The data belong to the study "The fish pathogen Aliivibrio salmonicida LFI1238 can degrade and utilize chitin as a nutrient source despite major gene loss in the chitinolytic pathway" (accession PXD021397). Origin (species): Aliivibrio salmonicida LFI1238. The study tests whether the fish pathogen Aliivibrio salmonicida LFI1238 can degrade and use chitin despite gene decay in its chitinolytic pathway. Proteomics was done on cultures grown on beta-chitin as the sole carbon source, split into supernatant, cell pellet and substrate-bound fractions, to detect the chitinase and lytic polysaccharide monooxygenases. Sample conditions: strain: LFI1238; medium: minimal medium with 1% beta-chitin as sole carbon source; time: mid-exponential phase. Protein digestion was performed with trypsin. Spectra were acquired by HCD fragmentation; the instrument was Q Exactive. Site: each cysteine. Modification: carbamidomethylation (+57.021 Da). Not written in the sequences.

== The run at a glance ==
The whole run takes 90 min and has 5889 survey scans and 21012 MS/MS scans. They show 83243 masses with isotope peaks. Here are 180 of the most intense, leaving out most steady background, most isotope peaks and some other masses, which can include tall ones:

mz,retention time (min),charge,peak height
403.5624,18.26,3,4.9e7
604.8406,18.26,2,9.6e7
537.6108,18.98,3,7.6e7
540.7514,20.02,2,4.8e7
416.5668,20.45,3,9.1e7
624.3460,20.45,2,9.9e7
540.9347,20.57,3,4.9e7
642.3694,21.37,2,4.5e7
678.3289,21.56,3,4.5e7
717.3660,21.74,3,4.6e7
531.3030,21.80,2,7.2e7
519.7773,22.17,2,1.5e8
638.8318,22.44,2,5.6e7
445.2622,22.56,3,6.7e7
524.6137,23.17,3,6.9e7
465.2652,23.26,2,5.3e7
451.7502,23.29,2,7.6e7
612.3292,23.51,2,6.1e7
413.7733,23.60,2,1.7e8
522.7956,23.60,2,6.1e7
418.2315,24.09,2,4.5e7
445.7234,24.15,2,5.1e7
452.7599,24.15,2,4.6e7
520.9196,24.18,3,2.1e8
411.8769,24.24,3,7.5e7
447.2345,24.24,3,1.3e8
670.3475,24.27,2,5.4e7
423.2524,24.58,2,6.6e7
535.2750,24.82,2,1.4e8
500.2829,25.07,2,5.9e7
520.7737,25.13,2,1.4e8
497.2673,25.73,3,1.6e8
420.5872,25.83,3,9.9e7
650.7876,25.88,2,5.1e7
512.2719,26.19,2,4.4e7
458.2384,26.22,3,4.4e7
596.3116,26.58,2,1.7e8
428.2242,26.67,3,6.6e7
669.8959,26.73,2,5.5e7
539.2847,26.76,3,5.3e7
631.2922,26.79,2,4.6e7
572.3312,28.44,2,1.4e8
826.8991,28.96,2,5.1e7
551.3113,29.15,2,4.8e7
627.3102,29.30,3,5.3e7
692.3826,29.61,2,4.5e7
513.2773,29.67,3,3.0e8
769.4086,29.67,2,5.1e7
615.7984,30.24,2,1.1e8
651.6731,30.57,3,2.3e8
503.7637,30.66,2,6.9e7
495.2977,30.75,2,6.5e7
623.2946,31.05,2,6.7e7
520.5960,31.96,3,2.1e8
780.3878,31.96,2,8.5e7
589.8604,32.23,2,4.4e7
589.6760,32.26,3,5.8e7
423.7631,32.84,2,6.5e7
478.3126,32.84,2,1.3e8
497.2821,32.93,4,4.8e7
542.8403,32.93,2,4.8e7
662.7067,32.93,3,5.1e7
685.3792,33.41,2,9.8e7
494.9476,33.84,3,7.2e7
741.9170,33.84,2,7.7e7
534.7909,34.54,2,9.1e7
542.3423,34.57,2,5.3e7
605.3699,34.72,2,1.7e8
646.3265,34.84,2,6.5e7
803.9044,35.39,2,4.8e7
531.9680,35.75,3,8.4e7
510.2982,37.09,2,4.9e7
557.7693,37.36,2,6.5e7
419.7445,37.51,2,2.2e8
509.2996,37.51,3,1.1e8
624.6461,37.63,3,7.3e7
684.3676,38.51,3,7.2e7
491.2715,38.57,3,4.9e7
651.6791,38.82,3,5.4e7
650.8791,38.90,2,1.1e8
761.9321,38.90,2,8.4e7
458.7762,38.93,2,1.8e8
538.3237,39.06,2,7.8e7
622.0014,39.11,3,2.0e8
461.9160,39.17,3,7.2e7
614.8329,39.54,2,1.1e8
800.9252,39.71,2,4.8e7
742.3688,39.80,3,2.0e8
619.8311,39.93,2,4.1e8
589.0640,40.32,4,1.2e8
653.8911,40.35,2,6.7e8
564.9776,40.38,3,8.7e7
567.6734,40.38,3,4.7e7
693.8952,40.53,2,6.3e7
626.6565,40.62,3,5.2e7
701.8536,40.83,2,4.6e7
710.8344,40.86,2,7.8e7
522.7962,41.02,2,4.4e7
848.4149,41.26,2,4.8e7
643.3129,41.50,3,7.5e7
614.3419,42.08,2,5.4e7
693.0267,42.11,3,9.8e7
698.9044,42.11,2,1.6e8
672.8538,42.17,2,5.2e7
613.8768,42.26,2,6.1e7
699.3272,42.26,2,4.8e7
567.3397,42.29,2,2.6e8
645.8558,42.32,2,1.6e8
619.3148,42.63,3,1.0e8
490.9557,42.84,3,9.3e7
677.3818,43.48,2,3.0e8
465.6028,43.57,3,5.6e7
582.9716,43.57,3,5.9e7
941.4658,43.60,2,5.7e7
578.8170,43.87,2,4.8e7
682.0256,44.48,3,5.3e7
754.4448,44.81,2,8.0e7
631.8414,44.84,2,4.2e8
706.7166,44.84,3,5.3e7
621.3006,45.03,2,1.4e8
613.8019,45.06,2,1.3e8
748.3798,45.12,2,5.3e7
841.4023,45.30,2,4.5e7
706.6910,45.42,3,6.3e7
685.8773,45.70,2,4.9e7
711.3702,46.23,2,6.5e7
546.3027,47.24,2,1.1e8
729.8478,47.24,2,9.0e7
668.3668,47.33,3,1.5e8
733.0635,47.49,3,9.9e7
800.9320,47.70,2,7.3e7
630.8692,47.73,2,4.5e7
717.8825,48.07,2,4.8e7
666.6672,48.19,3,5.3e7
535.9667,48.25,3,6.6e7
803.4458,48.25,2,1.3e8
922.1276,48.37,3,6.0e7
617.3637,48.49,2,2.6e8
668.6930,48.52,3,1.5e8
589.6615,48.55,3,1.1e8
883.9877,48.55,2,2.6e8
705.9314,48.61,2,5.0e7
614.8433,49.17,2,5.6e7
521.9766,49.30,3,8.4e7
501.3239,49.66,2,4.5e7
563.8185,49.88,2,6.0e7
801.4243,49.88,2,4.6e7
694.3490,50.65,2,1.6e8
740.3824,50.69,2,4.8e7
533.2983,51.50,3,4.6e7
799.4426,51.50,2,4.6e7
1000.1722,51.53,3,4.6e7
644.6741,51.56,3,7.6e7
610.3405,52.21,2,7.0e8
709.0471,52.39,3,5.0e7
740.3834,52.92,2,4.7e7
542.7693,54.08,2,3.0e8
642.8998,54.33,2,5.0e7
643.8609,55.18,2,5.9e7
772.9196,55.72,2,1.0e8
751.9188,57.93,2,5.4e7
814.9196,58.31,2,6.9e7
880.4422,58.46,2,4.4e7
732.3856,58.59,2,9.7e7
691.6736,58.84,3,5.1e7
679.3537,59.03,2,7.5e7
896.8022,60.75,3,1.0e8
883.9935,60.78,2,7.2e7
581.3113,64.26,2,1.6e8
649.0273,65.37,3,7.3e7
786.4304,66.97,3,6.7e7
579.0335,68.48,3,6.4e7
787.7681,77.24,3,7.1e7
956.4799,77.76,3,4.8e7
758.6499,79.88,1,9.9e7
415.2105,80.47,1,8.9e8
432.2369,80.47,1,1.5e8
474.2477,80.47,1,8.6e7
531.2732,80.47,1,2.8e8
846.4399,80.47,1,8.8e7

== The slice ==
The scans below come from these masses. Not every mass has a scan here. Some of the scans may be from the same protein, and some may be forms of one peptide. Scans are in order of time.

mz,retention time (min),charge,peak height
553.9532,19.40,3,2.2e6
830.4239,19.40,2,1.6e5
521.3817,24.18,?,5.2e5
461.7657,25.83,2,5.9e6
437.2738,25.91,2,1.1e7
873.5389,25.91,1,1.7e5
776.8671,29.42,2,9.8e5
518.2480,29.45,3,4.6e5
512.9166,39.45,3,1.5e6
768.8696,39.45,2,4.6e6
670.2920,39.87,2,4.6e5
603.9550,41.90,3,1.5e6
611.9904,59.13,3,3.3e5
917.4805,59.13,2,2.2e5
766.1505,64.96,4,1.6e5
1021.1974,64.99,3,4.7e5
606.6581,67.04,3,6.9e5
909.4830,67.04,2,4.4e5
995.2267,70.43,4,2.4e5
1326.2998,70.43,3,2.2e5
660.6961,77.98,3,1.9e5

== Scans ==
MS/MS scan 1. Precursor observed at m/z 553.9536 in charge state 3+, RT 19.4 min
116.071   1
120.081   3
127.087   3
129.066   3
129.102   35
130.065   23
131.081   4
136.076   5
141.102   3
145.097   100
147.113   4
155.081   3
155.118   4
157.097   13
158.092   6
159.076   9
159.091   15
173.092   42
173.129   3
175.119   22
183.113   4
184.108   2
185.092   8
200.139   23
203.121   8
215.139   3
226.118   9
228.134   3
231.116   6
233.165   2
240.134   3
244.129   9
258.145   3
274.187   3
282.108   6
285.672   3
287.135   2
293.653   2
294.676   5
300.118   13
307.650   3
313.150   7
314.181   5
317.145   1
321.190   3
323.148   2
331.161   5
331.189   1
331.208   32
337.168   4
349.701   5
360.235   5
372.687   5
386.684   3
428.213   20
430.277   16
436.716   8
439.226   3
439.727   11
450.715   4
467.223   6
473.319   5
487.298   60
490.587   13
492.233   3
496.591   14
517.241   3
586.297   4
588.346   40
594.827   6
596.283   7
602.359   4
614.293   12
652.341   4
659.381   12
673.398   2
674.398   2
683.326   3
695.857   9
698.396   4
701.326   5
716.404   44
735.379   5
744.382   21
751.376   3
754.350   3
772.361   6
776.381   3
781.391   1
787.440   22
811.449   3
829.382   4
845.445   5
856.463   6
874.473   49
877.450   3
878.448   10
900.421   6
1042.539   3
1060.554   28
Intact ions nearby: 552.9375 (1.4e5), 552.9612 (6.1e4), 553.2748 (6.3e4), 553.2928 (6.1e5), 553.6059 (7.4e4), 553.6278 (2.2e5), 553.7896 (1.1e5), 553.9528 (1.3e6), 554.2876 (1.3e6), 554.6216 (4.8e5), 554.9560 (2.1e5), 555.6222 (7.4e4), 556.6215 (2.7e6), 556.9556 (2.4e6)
Call: TAPSDKWSAGATGVGVR
Assignment confidence: confident
Protein: Peptidase B (Aminopeptidase B) (pepB, B6EGY2)
Peak annotations: 129.066 internal AG; 129.102 internal GV-CO; 131.081 internal SA-CO; 145.097 a(2)+; 155.081 b(2)-H2O+; 157.097 internal GV; 158.092 y(1)-NH3+; 159.076 internal SA; 159.091 immonium W; 173.092 b(2)+; 175.119 y(1)+; 185.092 internal PS; 240.134 internal TGV-H2O; 244.129 internal DK; 258.145 internal TGV; 274.187 y(2)+; 282.108 internal PSD-H2O; 285.672 y(6)-H2O++; 287.135 internal SAGA; 294.676 y(6)++; 300.118 internal PSD; 313.150 internal SDK-H2O; 314.181 y(3)-NH3+; 321.190 y(7)-H2O++; 331.161 internal SDK; 331.208 y(3)+; 349.701 y(8)-H2O++; 428.213 internal PSDK; 430.277 y(4)+; 487.298 y(5)+; 492.233 b(10)-H2O++; 496.591 y(15)+++; 517.241 internal SDKW; 588.346 y(6)+; 594.827 y(12)++; 614.293 internal PSDKW; 652.341 y(13)++; 659.381 y(7)+; 695.857 y(14)++; 698.396 y(8)-H2O+; 701.326 internal PSDKWS; 716.404 y(8)+; 735.379 y(15)-H2O++; 744.382 y(15)++; 787.440 y(9)+; 856.463 y(10)-H2O+; 874.473 y(10)+; 1042.539 y(11)-H2O+; 1060.554 y(11)+

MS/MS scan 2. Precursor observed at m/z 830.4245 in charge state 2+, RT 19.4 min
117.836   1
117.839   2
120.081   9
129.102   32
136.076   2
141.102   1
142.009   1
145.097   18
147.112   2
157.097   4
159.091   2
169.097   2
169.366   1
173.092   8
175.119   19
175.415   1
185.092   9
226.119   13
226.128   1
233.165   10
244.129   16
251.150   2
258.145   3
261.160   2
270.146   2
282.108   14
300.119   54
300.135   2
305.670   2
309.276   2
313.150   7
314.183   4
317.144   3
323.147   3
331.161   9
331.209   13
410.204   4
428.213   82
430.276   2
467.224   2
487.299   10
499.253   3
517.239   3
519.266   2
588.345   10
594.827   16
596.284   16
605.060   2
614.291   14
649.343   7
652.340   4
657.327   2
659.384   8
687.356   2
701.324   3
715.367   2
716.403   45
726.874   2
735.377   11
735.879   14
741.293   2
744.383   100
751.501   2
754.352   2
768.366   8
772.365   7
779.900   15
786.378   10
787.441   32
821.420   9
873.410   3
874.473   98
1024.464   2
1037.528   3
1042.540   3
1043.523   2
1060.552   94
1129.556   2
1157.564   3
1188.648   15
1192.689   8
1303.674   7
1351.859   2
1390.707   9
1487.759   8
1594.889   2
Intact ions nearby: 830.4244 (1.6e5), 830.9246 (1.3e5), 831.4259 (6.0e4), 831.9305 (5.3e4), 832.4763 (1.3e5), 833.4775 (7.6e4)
The same neutral mass as scan 1, in a different charge state and at about the same time. Recurring here: that scan's y(7)+, y(8)+, y(9)+, y(10)+, y(11)+, y(12)++, y(13)++ and y(15)++.
Call: TAPSDKWSAGATGVGVR
Assignment confidence: confident
Protein: Peptidase B (Aminopeptidase B) (pepB, B6EGY2)
Peak annotations: 129.102 internal GV-CO; 141.102 internal AP-CO; 145.097 a(2)+; 157.097 internal GV; 159.091 immonium W; 169.097 internal AP; 173.092 b(2)+; 175.119 y(1)+; 185.092 internal PS; 244.129 internal DK; 258.145 internal TGV; 270.146 b(3)+; 282.108 internal PSD-H2O; 300.119 internal PSD; 313.150 internal SDK-H2O; 314.183 y(3)-NH3+; 331.161 internal SDK; 331.209 y(3)+; 428.213 internal PSDK; 430.276 y(4)+; 487.299 y(5)+; 517.239 internal SDKW; 588.345 y(6)+; 594.827 y(12)++; 614.291 internal PSDKW; 652.340 y(13)++; 659.384 y(7)+; 701.324 internal PSDKWS; 716.403 y(8)+; 735.377 y(15)-H2O++; 735.879 y(15)-H2O++ iso1; 744.383 y(15)++; 768.366 b(7)-H2O+; 779.900 y(16)++; 786.378 b(7)+; 787.441 y(9)+; 821.420 parent-H2O++; 873.410 b(8)+; 874.473 y(10)+; 1042.540 y(11)-H2O+; 1043.523 y(11)-NH3+; 1060.552 y(11)+; 1188.648 y(12)+; 1303.674 y(13)+; 1390.707 y(14)+; 1487.759 y(15)+

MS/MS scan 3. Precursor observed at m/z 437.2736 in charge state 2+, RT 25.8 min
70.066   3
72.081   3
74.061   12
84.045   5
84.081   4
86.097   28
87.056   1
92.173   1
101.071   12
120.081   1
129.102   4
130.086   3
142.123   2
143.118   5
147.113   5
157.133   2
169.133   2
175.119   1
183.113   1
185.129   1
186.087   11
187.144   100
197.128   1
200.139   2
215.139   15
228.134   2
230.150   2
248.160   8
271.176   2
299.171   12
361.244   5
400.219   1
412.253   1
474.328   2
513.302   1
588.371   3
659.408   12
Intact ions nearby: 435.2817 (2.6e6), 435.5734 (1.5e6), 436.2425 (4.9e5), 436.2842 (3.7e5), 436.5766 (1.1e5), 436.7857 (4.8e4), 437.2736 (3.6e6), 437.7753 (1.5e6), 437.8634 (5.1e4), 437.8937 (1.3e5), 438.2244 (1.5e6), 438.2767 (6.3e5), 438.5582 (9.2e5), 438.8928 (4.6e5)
Call: TLANILTK
Assignment confidence: confident
Protein: Peptidase B (Aminopeptidase B) (pepB, B6EGY2)
Peak annotations: 74.061 a(1)+; 84.081 immonium K-NH3; 86.097 immonium L/I; 87.056 immonium N; 129.102 y(1)-H2O+; 130.086 y(1)-NH3+; 147.113 y(1)+; 157.133 internal LA-CO; 185.129 internal LA; 186.087 internal AN; 187.144 a(2)+; 197.128 b(2)-H2O+; 200.139 internal NI-CO; 215.139 b(2)+; 228.134 internal NI; 230.150 y(2)-H2O+; 248.160 y(2)+; 299.171 internal LAN; 361.244 y(3)+; 400.219 b(4)+; 412.253 internal LANI; 474.328 y(4)+; 513.302 b(5)+; 588.371 y(5)+; 659.408 y(6)+

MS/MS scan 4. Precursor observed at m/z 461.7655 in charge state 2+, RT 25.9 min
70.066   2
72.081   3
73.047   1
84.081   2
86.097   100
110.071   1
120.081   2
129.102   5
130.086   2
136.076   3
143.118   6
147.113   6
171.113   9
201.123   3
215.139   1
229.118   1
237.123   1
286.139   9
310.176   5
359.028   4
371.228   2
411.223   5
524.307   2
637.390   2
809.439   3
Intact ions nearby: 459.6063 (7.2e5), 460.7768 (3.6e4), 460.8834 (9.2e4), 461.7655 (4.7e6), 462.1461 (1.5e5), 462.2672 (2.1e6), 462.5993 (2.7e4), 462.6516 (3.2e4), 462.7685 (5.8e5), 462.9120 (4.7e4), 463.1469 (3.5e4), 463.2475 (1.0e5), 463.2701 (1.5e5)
Call: LGDIITYK
Assignment confidence: confident
Protein: Peptidase B (Aminopeptidase B) (pepB, B6EGY2)
Peak annotations: 84.081 immonium K-NH3; 86.097 immonium L/I; 129.102 y(1)-H2O+; 130.086 y(1)-NH3+; 136.076 immonium Y; 143.118 a(2)+; 147.113 y(1)+; 171.113 b(2)+; 201.123 internal DI-CO; 215.139 internal IT; 229.118 internal DI; 286.139 b(3)+; 310.176 y(2)+; 411.223 y(3)+; 524.307 y(4)+; 637.390 y(5)+; 809.439 y(7)+

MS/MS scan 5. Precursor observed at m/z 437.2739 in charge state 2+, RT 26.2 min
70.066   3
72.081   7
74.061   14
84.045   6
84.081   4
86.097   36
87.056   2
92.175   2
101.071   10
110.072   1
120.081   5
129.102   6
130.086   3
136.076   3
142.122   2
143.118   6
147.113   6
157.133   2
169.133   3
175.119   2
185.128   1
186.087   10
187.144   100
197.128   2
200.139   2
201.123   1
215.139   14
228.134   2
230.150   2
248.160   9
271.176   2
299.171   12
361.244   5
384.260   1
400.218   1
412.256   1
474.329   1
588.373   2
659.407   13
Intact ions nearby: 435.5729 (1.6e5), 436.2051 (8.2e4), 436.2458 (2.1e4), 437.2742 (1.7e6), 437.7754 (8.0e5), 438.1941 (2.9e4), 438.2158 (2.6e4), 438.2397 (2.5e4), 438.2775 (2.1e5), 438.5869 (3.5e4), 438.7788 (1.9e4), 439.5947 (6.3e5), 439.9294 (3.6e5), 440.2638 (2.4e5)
Same precursor as scan 3 and at about the same time. Recurring here: that scan's b(2)+, b(4)+, y(1)+, y(2)+, y(3)+, y(4)+, y(5)+ and y(6)+.
Call: TLANILTK
Assignment confidence: confident
Protein: Peptidase B (Aminopeptidase B) (pepB, B6EGY2)
Peak annotations: 74.061 a(1)+; 84.081 immonium K-NH3; 86.097 immonium L/I; 87.056 immonium N; 129.102 y(1)-H2O+; 130.086 y(1)-NH3+; 147.113 y(1)+; 157.133 internal LA-CO; 185.128 internal LA; 186.087 internal AN; 187.144 a(2)+; 197.128 b(2)-H2O+; 200.139 internal NI-CO; 215.139 b(2)+; 228.134 internal NI; 230.150 y(2)-H2O+; 248.160 y(2)+; 299.171 internal LAN; 361.244 y(3)+; 400.218 b(4)+; 412.256 internal LANI; 474.329 y(4)+; 588.373 y(5)+; 659.407 y(6)+

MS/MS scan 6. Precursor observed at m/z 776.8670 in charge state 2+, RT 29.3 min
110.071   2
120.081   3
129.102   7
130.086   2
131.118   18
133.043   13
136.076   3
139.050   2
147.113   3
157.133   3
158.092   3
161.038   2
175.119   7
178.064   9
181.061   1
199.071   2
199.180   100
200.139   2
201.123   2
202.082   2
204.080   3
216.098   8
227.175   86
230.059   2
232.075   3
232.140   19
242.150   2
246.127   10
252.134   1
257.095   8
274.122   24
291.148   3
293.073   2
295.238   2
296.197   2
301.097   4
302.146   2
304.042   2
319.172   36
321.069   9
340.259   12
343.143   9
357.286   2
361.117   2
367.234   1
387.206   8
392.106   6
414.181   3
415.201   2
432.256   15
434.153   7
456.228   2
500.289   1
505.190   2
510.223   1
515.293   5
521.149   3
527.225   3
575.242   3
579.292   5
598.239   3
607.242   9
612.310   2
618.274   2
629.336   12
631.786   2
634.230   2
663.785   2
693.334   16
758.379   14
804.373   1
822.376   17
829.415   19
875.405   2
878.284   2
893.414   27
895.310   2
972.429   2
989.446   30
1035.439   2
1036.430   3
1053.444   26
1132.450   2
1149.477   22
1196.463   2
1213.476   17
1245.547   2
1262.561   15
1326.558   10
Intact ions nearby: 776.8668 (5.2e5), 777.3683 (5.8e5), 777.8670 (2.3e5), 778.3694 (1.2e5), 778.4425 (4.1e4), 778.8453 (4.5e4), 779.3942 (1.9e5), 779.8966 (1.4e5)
Call: LILCCAENM[+15.9949]ISGR
Assignment confidence: confident
Protein: Peptidase B (Aminopeptidase B) (pepB, B6EGY2)
Peak annotations: 133.043 immonium C(cam); 158.092 y(1)-NH3+; 175.119 y(1)+; 199.180 a(2)+; 201.123 internal IS; 204.080 internal CA-CO; 227.175 b(2)+; 232.075 internal CA; 232.140 y(2)+; 246.127 internal LC-CO; 274.122 internal LC; 293.073 internal CC-CO; 302.146 y(3)-NH3+; 319.172 y(3)+; 321.069 internal CC; 340.259 b(3)+; 361.117 internal CAE; 387.206 internal ILC; 392.106 internal CCA; 432.256 y(4)+; 434.153 internal LCC; 500.289 b(4)+; 505.190 internal LCCA; 515.293 y(5)-CH4SO+; 521.149 internal CCAE; 527.225 y(9)++; 575.242 y(10)-CH4SO++; 579.292 y(5)+; 598.239 y(10)-H2O++; 607.242 y(10)++; 629.336 y(6)-CH4SO+; 631.786 y(11)-CH4SO++; 663.785 y(11)++; 693.334 y(6)+; 758.379 y(7)-CH4SO+; 804.373 y(7)-H2O+; 822.376 y(7)+; 829.415 y(8)-CH4SO+; 875.405 y(8)-H2O+; 893.414 y(8)+; 989.446 y(9)-CH4SO+; 1035.439 y(9)-H2O+; 1053.444 y(9)+; 1149.477 y(10)-CH4SO+; 1213.476 y(10)+; 1262.561 y(11)-CH4SO+; 1326.558 y(11)+

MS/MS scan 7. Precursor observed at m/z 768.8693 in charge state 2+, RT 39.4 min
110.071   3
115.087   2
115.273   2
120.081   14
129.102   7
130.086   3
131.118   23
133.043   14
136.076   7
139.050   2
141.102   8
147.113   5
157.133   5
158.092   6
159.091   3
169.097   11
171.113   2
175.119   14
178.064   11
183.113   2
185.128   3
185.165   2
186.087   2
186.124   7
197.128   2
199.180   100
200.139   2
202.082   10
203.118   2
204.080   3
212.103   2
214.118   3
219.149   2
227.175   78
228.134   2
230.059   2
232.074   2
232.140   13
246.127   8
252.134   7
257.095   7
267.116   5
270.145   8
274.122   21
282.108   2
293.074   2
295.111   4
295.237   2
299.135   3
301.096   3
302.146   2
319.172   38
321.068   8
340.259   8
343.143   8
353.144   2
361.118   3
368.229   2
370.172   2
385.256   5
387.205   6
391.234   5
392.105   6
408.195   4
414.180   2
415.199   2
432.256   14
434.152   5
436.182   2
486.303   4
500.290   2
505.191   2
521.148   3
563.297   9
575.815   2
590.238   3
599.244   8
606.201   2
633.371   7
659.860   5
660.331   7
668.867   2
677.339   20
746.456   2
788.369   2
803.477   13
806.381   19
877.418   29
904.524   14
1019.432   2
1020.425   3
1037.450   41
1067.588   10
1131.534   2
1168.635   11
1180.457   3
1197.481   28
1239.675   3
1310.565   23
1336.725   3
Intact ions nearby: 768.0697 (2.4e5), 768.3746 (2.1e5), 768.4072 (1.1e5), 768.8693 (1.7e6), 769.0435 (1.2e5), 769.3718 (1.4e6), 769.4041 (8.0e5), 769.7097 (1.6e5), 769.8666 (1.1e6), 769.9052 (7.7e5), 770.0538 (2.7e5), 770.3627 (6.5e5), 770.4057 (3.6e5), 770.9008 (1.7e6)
Relative to scan 6, this peptide measures about 16.00 Da lighter. Recurring here: scan 6's b(2)+, b(3)+, b(4)+, y(1)+, y(2)+, y(3)+ and y(4)+. Moved by the same mass: scan 6's y(5)+ to 563.297, y(6)+ to 677.339, y(7)+ to 806.381, y(8)+ to 877.418, y(9)+ to 1037.450.
Call: LILCCAENMISGR
Assignment confidence: confident
Protein: Peptidase B (Aminopeptidase B) (pepB, B6EGY2)
Peak annotations: 133.043 immonium C(cam); 158.092 y(1)-NH3+; 175.119 y(1)+; 199.180 a(2)+; 204.080 internal CA-CO; 227.175 b(2)+; 232.074 internal CA; 232.140 y(2)+; 246.127 internal LC-CO; 274.122 internal LC; 293.074 internal CC-CO; 302.146 y(3)-NH3+; 319.172 y(3)+; 321.068 internal CC; 340.259 b(3)+; 361.118 internal CAE; 387.205 internal ILC; 392.105 internal CCA; 432.256 y(4)+; 434.152 internal LCC; 500.290 b(4)+; 505.191 internal LCCA; 521.148 internal CCAE; 563.297 y(5)+; 590.238 y(10)-H2O++; 599.244 y(10)++; 677.339 y(6)+; 788.369 y(7)-H2O+; 806.381 y(7)+; 877.418 y(8)+; 1019.432 y(9)-H2O+; 1020.425 y(9)-NH3+; 1037.450 y(9)+; 1180.457 y(10)-NH3+; 1197.481 y(10)+; 1310.565 y(11)+

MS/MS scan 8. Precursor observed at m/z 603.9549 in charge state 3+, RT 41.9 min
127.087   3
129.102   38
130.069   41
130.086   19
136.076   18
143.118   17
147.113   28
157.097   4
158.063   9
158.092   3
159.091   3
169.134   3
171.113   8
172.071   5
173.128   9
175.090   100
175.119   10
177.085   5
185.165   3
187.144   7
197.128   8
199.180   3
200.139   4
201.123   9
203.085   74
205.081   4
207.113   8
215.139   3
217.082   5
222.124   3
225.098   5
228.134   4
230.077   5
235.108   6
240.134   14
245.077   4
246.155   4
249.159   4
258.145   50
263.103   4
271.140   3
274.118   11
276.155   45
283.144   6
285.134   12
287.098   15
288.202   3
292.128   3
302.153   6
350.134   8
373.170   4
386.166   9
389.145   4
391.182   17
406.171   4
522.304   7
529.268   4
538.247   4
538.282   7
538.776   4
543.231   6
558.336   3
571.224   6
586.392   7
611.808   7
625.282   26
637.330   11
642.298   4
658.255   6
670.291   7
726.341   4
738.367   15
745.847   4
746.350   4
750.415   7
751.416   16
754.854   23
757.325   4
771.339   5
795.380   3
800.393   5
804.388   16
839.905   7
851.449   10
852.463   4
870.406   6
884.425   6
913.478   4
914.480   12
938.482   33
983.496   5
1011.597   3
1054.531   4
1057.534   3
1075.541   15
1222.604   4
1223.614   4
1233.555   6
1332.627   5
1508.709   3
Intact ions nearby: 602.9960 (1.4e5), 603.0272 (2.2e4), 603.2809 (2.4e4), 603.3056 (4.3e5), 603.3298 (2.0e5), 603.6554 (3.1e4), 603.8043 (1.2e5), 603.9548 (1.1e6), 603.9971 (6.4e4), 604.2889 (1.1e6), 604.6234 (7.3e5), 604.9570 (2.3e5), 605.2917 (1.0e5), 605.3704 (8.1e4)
Call: MAVGNDFHSLLSFDEK
Assignment confidence: confident
Protein: Peptidase B (Aminopeptidase B) (pepB, B6EGY2)
Peak annotations: 129.102 y(1)-H2O+; 130.069 y(2)-NH3++; 130.086 y(1)-NH3+; 143.118 internal AV-CO; 147.113 y(1)+; 157.097 internal VG; 171.113 internal AV; 172.071 internal GN; 173.128 internal SL-CO; 175.090 a(2)+; 201.123 internal SL; 203.085 b(2)+; 207.113 internal SF-CO; 217.082 internal DE-CO; 225.098 internal HS; 228.134 internal AVG; 230.077 internal ND; 235.108 internal SF; 245.077 internal DE; 258.145 y(2)-H2O+; 263.103 internal DF; 271.140 internal VGN; 276.155 y(2)+; 285.134 internal FH; 287.098 internal GND; 302.153 b(3)+; 350.134 internal SFD; 373.170 y(3)-H2O+; 386.166 internal VGND; 391.182 y(3)+; 529.268 y(9)-H2O++; 538.247 y(4)+; 611.808 y(10)++; 625.282 y(5)+; 726.341 y(12)++; 738.367 y(6)+; 745.847 y(13)-H2O++; 746.350 y(13)-H2O++ iso1; 754.854 y(13)++; 795.380 y(14)-H2O++; 804.388 y(14)++; 839.905 y(15)++; 851.449 y(7)+; 938.482 y(8)+; 1057.534 y(9)-H2O+; 1075.541 y(9)+; 1222.604 y(10)+; 1223.614 y(10)+ iso1; 1508.709 y(13)+
Apparently also in the isolation window: GSFYLDLYAR (2+), giving 175.119 y(1)+; 246.155 y(2)+; 292.128 b(3)+; 522.304 y(4)+; 637.330 y(5)+; 750.415 y(6)+; 913.478 y(7)+

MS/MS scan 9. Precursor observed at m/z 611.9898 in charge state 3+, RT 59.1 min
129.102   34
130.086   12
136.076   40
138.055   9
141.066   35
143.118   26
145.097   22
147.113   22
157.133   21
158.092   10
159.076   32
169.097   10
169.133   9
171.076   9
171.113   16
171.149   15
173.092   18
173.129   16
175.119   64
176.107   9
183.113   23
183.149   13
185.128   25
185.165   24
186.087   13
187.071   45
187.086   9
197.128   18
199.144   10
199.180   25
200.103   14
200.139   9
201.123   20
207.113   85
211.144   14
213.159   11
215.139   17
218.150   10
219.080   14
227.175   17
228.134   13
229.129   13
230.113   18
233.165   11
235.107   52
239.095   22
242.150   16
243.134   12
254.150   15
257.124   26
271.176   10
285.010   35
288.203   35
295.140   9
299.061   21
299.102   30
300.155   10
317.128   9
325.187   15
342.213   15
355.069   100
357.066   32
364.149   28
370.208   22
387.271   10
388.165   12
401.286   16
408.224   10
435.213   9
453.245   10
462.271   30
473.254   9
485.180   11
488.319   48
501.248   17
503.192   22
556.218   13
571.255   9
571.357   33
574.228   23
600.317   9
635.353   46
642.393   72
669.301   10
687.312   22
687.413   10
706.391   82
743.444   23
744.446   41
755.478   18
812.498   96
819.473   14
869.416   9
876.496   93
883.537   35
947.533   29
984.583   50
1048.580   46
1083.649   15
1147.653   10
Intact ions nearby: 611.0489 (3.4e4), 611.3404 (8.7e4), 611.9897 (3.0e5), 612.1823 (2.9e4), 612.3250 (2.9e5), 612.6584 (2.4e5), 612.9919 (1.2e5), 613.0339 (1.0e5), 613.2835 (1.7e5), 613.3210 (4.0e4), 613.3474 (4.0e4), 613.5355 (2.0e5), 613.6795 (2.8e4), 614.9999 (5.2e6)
Call: ADMGGAALVTAGLAM[+15.9949]SILR
Assignment confidence: confident
Protein: Peptidase B (Aminopeptidase B) (pepB, B6EGY2)
Peak annotations: 158.092 y(1)-NH3+; 159.076 a(2)+; 175.119 y(1)+; 186.087 internal GGA; 187.071 b(2)+; 200.103 internal GAA; 230.113 internal TAG; 242.150 internal AGL; 257.124 internal GGAA; 271.176 y(2)-NH3+; 288.203 y(2)+; 317.128 internal MGGA; 401.286 y(3)+; 485.180 b(6)-H2O+; 488.319 y(4)+; 503.192 b(6)+; 556.218 b(7)-H2O+; 571.357 y(5)-CH4SO+; 574.228 b(7)+; 635.353 y(5)+; 642.393 y(6)-CH4SO+; 669.301 b(8)-H2O+; 687.312 b(8)+; 706.391 y(6)+; 755.478 y(7)-CH4SO+; 812.498 y(8)-CH4SO+; 819.473 y(7)+; 869.416 b(10)-H2O+; 876.496 y(8)+; 883.537 y(9)-CH4SO+; 947.533 y(9)+; 984.583 y(10)-CH4SO+; 1048.580 y(10)+; 1083.649 y(11)-CH4SO+; 1147.653 y(11)+

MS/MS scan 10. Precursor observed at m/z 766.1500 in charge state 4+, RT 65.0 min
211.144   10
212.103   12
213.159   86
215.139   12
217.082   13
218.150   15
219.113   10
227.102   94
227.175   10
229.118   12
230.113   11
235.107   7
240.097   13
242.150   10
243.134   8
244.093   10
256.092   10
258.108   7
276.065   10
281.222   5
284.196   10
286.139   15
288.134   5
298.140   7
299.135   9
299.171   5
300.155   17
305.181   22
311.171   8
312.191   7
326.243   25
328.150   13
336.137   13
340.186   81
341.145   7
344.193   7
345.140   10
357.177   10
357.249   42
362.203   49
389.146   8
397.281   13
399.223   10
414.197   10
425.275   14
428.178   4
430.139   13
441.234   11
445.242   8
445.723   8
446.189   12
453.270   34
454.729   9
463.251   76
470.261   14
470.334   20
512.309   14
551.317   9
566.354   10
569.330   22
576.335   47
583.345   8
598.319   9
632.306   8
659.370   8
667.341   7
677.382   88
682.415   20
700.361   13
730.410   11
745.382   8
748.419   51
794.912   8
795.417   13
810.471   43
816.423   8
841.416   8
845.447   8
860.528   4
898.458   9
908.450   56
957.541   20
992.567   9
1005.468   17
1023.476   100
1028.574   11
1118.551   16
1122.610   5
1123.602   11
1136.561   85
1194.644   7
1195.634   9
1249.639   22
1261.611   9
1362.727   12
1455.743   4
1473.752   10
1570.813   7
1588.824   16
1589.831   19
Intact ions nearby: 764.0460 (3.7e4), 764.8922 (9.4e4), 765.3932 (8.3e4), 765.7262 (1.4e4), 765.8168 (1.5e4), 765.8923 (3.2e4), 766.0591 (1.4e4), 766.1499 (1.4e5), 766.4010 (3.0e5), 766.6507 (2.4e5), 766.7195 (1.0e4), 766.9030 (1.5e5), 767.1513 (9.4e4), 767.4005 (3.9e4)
Call: LVLADGLQFASEQTPELIIDCATLTGSAK
Assignment confidence: confident
Protein: Peptidase B (Aminopeptidase B) (pepB, B6EGY2)
Peak annotations: 212.103 internal QT-H2O; 213.159 b(2)+; 215.139 internal TL; 217.082 internal SE; 218.150 y(2)+; 219.113 internal FA; 227.102 internal PE; 227.175 internal LI; 229.118 internal ID; 230.113 internal QT; 240.097 internal EQ-H2O; 242.150 internal LQ; 243.134 internal EL; 244.093 internal ADG; 258.108 internal EQ; 276.065 internal DC; 284.196 internal VLA; 286.139 internal DGL; 299.171 internal GLQ; 300.155 internal LAD; 305.181 y(3)+; 326.243 b(3)+; 328.150 internal TPE; 340.186 internal PEL; 344.193 y(4)-H2O+; 345.140 internal SEQ; 357.177 internal LADG; 362.203 y(4)+; 389.146 internal IDC; 397.281 b(4)+; 399.223 internal VLAD; 414.197 internal DGLQ; 441.234 internal TPEL; 445.242 y(5)-H2O+; 445.723 y(9)-H2O++; 446.189 internal SEQT; 453.270 internal PELI; 454.729 y(9)++; 463.251 y(5)+; 512.309 b(5)+; 551.317 b(6)-H2O+; 566.354 internal PELII; 569.330 b(6)+; 576.335 y(6)+; 659.370 y(7)-H2O+; 677.382 y(7)+; 682.415 b(7)+; 730.410 y(8)-H2O+; 748.419 y(8)+; 794.912 y(15)++; 795.417 y(15)++ iso1; 810.471 b(8)+; 845.447 y(16)++; 908.450 y(9)+; 957.541 b(9)+; 1005.468 y(10)-H2O+; 1023.476 y(10)+; 1028.574 b(10)+; 1118.551 y(11)-H2O+; 1136.561 y(11)+; 1249.639 y(12)+; 1362.727 y(13)+; 1455.743 b(14)-H2O+; 1473.752 b(14)+; 1570.813 b(15)+; 1588.824 y(15)+; 1589.831 y(15)+ iso1
Apparently also in the isolation window: GMFAMMNYLLPLK (2+), giving 336.137 b(3)+; 357.249 y(3)+; 470.334 y(4)+; 860.528 y(7)+; 1122.610 y(9)+

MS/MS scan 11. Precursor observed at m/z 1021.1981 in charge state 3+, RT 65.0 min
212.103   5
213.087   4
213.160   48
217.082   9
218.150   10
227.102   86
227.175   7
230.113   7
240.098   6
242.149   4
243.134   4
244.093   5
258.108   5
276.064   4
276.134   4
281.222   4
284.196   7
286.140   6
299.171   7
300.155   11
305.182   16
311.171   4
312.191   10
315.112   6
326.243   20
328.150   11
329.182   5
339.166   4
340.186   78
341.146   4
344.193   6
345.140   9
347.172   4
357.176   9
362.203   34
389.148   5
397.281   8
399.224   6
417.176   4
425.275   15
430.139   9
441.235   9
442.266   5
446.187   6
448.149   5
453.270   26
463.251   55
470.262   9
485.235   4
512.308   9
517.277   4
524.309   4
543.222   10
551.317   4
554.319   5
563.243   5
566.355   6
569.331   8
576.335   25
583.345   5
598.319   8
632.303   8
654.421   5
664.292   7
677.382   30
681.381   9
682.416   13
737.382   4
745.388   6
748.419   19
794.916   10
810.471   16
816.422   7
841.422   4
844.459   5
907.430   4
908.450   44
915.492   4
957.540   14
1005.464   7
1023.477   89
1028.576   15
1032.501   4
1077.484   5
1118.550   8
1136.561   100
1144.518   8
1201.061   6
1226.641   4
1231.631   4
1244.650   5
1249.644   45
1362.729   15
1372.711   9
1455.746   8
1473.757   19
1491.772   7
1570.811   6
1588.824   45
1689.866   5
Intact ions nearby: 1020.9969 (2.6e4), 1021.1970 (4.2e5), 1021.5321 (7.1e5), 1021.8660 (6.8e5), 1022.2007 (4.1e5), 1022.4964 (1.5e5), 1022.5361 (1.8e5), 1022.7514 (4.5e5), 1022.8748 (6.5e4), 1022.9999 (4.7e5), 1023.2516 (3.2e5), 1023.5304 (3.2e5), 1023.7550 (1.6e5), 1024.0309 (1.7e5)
Same neutral mass as scan 10, at another charge and at about the same time. Recurring here: that scan's y(8)+, y(9)+, y(10)+, y(11)+, y(12)+, y(13)+, y(15)+ and y(15)++.
Call: LVLADGLQFASEQTPELIIDCATLTGSAK
Assignment confidence: confident
Protein: Peptidase B (Aminopeptidase B) (pepB, B6EGY2)
Peak annotations: 212.103 internal QT-H2O; 213.160 b(2)+; 217.082 internal SE; 218.150 y(2)+; 227.102 internal PE; 227.175 internal LI; 230.113 internal QT; 240.098 internal EQ-H2O; 242.149 internal LQ; 243.134 internal EL; 244.093 internal ADG; 258.108 internal EQ; 276.064 internal DC; 276.134 internal QF; 284.196 internal VLA; 286.140 internal DGL; 299.171 internal GLQ; 300.155 internal LAD; 305.182 y(3)+; 326.243 b(3)+; 328.150 internal TPE; 340.186 internal PEL; 344.193 y(4)-H2O+; 345.140 internal SEQ; 347.172 internal QFA; 357.176 internal LADG; 362.203 y(4)+; 389.148 internal IDC; 397.281 b(4)+; 399.224 internal VLAD; 441.235 internal TPEL; 446.187 internal SEQT; 448.149 internal DCAT; 453.270 internal PELI; 463.251 y(5)+; 512.308 b(5)+; 551.317 b(6)-H2O+; 566.355 internal PELII; 569.331 b(6)+; 576.335 y(6)+; 654.421 a(7)+; 677.382 y(7)+; 681.381 internal PELIID; 682.416 b(7)+; 737.382 y(14)-H2O++; 748.419 y(8)+; 794.916 y(15)++; 810.471 b(8)+; 908.450 y(9)+; 957.540 b(9)+; 1005.464 y(10)-H2O+; 1023.477 y(10)+; 1028.576 b(10)+; 1118.550 y(11)-H2O+; 1136.561 y(11)+; 1226.641 b(12)-H2O+; 1231.631 y(12)-H2O+; 1244.650 b(12)+; 1249.644 y(12)+; 1362.729 y(13)+; 1372.711 b(13)+; 1455.746 b(14)-H2O+; 1473.757 b(14)+; 1491.772 y(14)+; 1570.811 b(15)+; 1588.824 y(15)+; 1689.866 y(16)+

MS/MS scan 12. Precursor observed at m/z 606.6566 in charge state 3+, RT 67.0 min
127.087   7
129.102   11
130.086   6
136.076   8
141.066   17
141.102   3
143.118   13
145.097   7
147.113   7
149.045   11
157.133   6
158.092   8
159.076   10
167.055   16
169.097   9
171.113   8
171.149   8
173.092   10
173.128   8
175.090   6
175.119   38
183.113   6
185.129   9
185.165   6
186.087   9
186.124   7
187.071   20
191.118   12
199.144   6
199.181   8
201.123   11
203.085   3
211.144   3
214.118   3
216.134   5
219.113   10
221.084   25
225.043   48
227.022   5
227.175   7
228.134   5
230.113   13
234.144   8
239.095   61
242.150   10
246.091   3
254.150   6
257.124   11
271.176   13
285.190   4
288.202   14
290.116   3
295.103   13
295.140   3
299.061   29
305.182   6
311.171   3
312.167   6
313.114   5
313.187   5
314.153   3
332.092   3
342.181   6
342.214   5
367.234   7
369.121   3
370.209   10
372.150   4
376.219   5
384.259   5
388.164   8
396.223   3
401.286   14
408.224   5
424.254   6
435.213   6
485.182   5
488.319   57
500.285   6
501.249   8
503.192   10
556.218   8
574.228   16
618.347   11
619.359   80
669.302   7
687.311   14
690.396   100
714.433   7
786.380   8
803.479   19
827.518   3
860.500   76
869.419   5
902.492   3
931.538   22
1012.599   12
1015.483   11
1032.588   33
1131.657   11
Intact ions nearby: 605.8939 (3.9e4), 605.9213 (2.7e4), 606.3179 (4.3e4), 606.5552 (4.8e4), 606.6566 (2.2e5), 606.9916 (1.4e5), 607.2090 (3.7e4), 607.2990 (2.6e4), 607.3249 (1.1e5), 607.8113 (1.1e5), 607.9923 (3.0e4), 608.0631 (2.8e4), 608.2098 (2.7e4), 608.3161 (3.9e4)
Against scan 9, the neutral mass is about 16.00 Da lighter. The peaks in common include scan 9's b(2)+, b(6)+, b(7)+, b(8)+, y(1)+, y(2)+, y(3)+ and y(4)+. Moved by the same mass: scan 9's y(5)+ to 619.359, y(6)+ to 690.396, y(7)+ to 803.479, y(8)+ to 860.500, y(9)+ to 931.538.
Call: ADMGGAALVTAGLAMSILR
Assignment confidence: confident
Protein: Peptidase B (Aminopeptidase B) (pepB, B6EGY2)
Peak annotations: 143.118 internal GL-CO; 145.097 internal TA-CO; 157.133 internal AL-CO; 158.092 y(1)-NH3+; 159.076 a(2)+; 171.113 internal GL; 173.092 internal TA; 173.128 internal VT-CO; 175.090 internal AM-CO; 175.119 y(1)+; 183.113 internal VT-H2O; 185.129 internal AL; 186.087 internal GGA; 187.071 b(2)+; 199.181 internal IL-CO; 201.123 internal VT; 203.085 internal AM; 227.175 internal IL; 230.113 internal TAG; 242.150 internal AGL; 246.091 internal MGG; 257.124 internal GGAA; 271.176 y(2)-NH3+; 288.202 y(2)+; 290.116 a(3)+; 313.187 internal GAAL; 384.259 y(3)-NH3+; 401.286 y(3)+; 485.182 b(6)-H2O+; 488.319 y(4)+; 503.192 b(6)+; 556.218 b(7)-H2O+; 574.228 b(7)+; 619.359 y(5)+; 669.302 b(8)-H2O+; 687.311 b(8)+; 690.396 y(6)+; 786.380 b(9)+; 803.479 y(7)+; 860.500 y(8)+; 869.419 b(10)-H2O+; 931.538 y(9)+; 1015.483 b(12)+; 1032.588 y(10)+; 1131.657 y(11)+

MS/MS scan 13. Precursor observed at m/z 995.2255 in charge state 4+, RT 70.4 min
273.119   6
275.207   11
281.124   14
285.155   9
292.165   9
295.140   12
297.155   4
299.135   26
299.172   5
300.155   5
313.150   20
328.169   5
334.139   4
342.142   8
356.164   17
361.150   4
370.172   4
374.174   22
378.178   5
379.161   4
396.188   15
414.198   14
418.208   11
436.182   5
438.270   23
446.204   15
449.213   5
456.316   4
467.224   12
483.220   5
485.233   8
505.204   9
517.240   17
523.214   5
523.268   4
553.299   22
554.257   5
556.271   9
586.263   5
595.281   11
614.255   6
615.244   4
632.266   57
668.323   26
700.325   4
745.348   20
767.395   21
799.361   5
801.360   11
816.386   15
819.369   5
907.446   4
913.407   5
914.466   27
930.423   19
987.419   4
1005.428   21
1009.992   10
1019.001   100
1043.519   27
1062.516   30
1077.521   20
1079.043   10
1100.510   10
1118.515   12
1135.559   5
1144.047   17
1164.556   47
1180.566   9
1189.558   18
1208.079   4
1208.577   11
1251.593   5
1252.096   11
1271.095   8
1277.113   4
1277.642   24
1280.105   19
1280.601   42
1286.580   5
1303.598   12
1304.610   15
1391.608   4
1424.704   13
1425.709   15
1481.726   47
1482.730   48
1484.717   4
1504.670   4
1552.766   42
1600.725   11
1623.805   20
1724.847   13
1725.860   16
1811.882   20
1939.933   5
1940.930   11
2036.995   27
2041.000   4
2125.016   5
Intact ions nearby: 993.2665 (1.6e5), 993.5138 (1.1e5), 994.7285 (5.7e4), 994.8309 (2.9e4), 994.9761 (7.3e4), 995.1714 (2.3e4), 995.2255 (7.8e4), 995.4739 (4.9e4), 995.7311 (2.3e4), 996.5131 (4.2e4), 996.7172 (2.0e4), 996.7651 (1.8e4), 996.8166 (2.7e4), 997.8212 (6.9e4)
Call: EMLPSNFADLANIGSGAYSPGASTAAGFLSYFVDDYKK isolated at M+3
Assignment confidence: probable
Could also be: EMLPSNFADLAN[+0.9840]IGSGAYSPGASTAAGFLSYFVDDYKK isolated at M+2 [unlikely]
Either deamidation, or the instrument picked a heavier isotope.
Protein: Peptidase B (Aminopeptidase B) (pepB, B6EGY2)
Peak annotations for the first candidate: 273.119 internal GSGA; 275.207 y(2)+; 281.124 internal PSN-H2O; 285.155 internal NIG; 292.165 internal YK; 299.135 internal PSN; 299.172 internal LAN; 300.155 internal ADL; 313.150 internal SPGA; 334.139 internal FAD; 356.164 b(3)-H2O+; 374.174 b(3)+; 379.161 internal SGAY; 414.198 internal DLAN; 438.270 y(3)+; 446.204 internal PSNF; 485.233 internal PGASTA; 517.240 internal PSNFA; 553.299 y(4)+; 632.266 internal PSNFAD; 668.323 y(5)+; 767.395 y(6)+; 801.360 b(7)-H2O+; 819.369 b(7)+; 914.466 y(7)+; 987.419 b(9)-H2O+; 1005.428 b(9)+; 1009.992 y(19)-H2O++; 1019.001 y(19)++; 1062.516 y(20)++; 1077.521 y(8)+; 1100.510 b(10)-H2O+; 1118.515 b(10)+; 1144.047 y(21)++; 1164.556 y(9)+; 1189.558 b(11)+; 1208.079 y(23)++; 1208.577 y(23)++ iso1; 1251.593 y(24)++; 1252.096 y(24)++ iso1; 1271.095 y(25)-H2O++; 1277.642 y(10)+; 1280.105 y(25)++; 1280.601 y(25)++ iso1; 1286.580 b(12)-NH3+; 1303.598 b(12)+; 1304.610 b(12)+ iso1; 1424.704 y(11)+; 1425.709 y(11)+ iso1; 1481.726 y(12)+; 1482.730 y(12)+ iso1; 1552.766 y(13)+; 1600.725 b(16)-NH3+; 1623.805 y(14)+; 1724.847 y(15)+; 1725.860 y(15)+ iso1; 1811.882 y(16)+; 1939.933 y(18)+; 1940.930 y(18)+ iso1; 2036.995 y(19)+

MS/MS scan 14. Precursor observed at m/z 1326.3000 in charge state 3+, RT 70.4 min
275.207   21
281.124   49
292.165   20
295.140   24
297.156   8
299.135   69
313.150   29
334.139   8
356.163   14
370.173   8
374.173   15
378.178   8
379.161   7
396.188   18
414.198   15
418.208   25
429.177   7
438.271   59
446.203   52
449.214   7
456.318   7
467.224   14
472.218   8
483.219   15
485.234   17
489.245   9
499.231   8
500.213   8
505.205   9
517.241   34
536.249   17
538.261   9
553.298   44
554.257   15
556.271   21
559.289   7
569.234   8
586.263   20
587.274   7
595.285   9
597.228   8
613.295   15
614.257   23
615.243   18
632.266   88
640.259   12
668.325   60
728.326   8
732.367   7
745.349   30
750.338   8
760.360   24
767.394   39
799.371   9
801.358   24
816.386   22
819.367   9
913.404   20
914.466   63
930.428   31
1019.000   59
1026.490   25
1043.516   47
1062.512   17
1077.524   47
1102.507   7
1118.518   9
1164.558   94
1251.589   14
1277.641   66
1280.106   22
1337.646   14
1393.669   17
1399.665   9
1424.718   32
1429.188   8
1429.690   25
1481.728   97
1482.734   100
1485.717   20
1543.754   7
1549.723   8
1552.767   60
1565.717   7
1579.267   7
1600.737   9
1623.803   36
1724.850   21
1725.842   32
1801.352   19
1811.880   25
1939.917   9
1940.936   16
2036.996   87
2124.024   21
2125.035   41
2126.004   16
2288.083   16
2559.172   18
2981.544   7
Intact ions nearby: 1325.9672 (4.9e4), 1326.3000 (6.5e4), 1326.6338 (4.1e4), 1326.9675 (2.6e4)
Call: EMLPSNFADLANIGSGAYSPGASTAAGFLSYFVDDYKK isolated at M+2
Assignment confidence: confident
Protein: Peptidase B (Aminopeptidase B) (pepB, B6EGY2)
Peak annotations: 275.207 y(2)+; 281.124 internal PSN-H2O; 292.165 internal YK; 299.135 internal PSN; 313.150 internal SPGA; 334.139 internal FAD; 356.163 b(3)-H2O+; 374.173 b(3)+; 379.161 internal SGAY; 414.198 internal DLAN; 438.271 y(3)+; 446.203 internal PSNF; 485.234 internal PGASTA; 517.241 internal PSNFA; 553.298 y(4)+; 632.266 internal PSNFAD; 668.325 y(5)+; 732.367 y(12)-H2O++; 767.394 y(6)+; 801.358 b(7)-H2O+; 819.367 b(7)+; 914.466 y(7)+; 1019.000 y(19)++; 1062.512 y(20)++; 1077.524 y(8)+; 1118.518 b(10)+; 1164.558 y(9)+; 1251.589 y(24)++; 1277.641 y(10)+; 1280.106 y(25)++; 1393.669 y(27)++; 1399.665 b(13)-NH3+; 1424.718 y(11)+; 1429.188 y(28)++; 1429.690 y(28)++ iso1; 1481.728 y(12)+; 1482.734 y(12)+ iso1; 1485.717 y(29)++; 1552.767 y(13)+; 1600.737 b(16)-NH3+; 1623.803 y(14)+; 1724.850 y(15)+; 1725.842 y(15)+ iso1; 1801.352 y(35)++; 1811.880 y(16)+; 2036.996 y(19)+; 2124.024 y(20)+; 2125.035 y(20)+ iso1

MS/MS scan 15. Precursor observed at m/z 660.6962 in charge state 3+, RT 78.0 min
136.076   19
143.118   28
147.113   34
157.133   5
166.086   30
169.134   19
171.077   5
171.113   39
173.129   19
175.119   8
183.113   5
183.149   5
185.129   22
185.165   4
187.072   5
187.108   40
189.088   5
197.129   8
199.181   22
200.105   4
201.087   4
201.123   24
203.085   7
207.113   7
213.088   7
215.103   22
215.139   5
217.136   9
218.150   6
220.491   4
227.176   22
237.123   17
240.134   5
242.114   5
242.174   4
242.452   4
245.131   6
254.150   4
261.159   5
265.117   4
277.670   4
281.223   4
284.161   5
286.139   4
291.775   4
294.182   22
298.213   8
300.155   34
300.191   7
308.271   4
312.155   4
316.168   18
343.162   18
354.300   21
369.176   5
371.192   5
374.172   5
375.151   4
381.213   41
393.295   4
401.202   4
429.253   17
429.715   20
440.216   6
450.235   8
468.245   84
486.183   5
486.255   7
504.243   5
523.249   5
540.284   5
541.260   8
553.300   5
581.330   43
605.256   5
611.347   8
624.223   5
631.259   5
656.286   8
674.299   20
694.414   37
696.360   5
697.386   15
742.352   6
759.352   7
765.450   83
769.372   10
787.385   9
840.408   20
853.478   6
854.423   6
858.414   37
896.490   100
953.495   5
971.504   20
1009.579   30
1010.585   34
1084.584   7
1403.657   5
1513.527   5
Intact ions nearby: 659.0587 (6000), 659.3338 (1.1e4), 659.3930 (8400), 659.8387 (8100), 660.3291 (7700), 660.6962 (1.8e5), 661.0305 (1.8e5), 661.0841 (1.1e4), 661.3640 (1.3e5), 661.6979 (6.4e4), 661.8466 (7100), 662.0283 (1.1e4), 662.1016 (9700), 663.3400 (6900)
Call: VAETSADLALIMALLSSFK
Assignment confidence: confident
Protein: DNA repair protein RadA (radA, B6ENH0)
Peak annotations: 143.118 a(2)+; 147.113 y(1)+; 157.133 internal LA-CO; 171.077 internal TS-H2O; 171.113 b(2)+; 173.129 internal LS-CO; 183.113 internal LS-H2O; 185.129 internal LA; 187.072 internal AD; 189.088 internal TS; 199.181 internal LI-CO; 201.087 internal AE; 201.123 internal LS; 203.085 internal MA; 217.136 internal IM-CO; 227.176 internal LI; 245.131 internal IM; 294.182 y(2)+; 298.213 internal LAL; 300.155 b(3)+; 316.168 internal IMA; 371.192 internal ADLA; 375.151 internal TSAD; 381.213 y(3)+; 401.202 b(4)+; 429.253 internal ALIM; 450.235 y(4)-H2O+; 468.245 y(4)+; 541.260 b(6)-H2O+; 581.330 y(5)+; 656.286 b(7)-H2O+; 674.299 b(7)+; 694.414 y(6)+; 765.450 y(7)+; 769.372 b(8)-H2O+; 787.385 b(8)+; 840.408 b(9)-H2O+; 858.414 b(9)+; 896.490 y(8)+; 953.495 b(10)-H2O+; 971.504 b(10)+; 1009.579 y(9)+; 1010.585 y(9)+ iso1; 1084.584 b(11)+

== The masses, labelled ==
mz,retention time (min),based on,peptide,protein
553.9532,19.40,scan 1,TAPSDKWSAGATGVGVR,pepB
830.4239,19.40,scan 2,TAPSDKWSAGATGVGVR,pepB
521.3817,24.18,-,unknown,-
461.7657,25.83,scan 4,LGDIITYK,pepB
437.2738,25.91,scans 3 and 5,TLANILTK,pepB
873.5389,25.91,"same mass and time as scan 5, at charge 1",TLANILTK,pepB
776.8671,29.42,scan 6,LILCCAENM[+15.9949]ISGR,pepB
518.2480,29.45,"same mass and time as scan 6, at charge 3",LILCCAENM[+15.9949]ISGR,pepB
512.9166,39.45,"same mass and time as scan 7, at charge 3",LILCCAENMISGR,pepB
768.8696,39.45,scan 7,LILCCAENMISGR,pepB
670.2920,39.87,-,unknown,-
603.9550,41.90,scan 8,MAVGNDFHSLLSFDEK,pepB
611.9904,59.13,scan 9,ADMGGAALVTAGLAM[+15.9949]SILR,pepB
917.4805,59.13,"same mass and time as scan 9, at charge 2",ADMGGAALVTAGLAM[+15.9949]SILR,pepB
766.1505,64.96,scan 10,LVLADGLQFASEQTPELIIDCATLTGSAK,pepB
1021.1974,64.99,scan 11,LVLADGLQFASEQTPELIIDCATLTGSAK,pepB
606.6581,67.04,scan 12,ADMGGAALVTAGLAMSILR,pepB
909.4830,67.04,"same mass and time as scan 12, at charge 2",ADMGGAALVTAGLAMSILR,pepB
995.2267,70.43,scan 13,EMLPSNFADLANIGSGAYSPGASTAAGFLSYFVDDYKK isolated at M+3,pepB
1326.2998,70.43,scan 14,EMLPSNFADLANIGSGAYSPGASTAAGFLSYFVDDYKK isolated at M+2,pepB
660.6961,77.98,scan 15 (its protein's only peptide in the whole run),VAETSADLALIMALLSSFK,radA (rests on one peptide)

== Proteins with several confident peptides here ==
- Scans 1, 2, 3, 4, 5, 6, 7, 8, 9, 10, 11, 12, 13 and 14: 8 peptides of Peptidase B (Aminopeptidase B) (pepB, B6EGY2). These scans cover residues 218-236, 244-256, 260-267, 283-327, 354-391 and 404-428 of its 428 residues.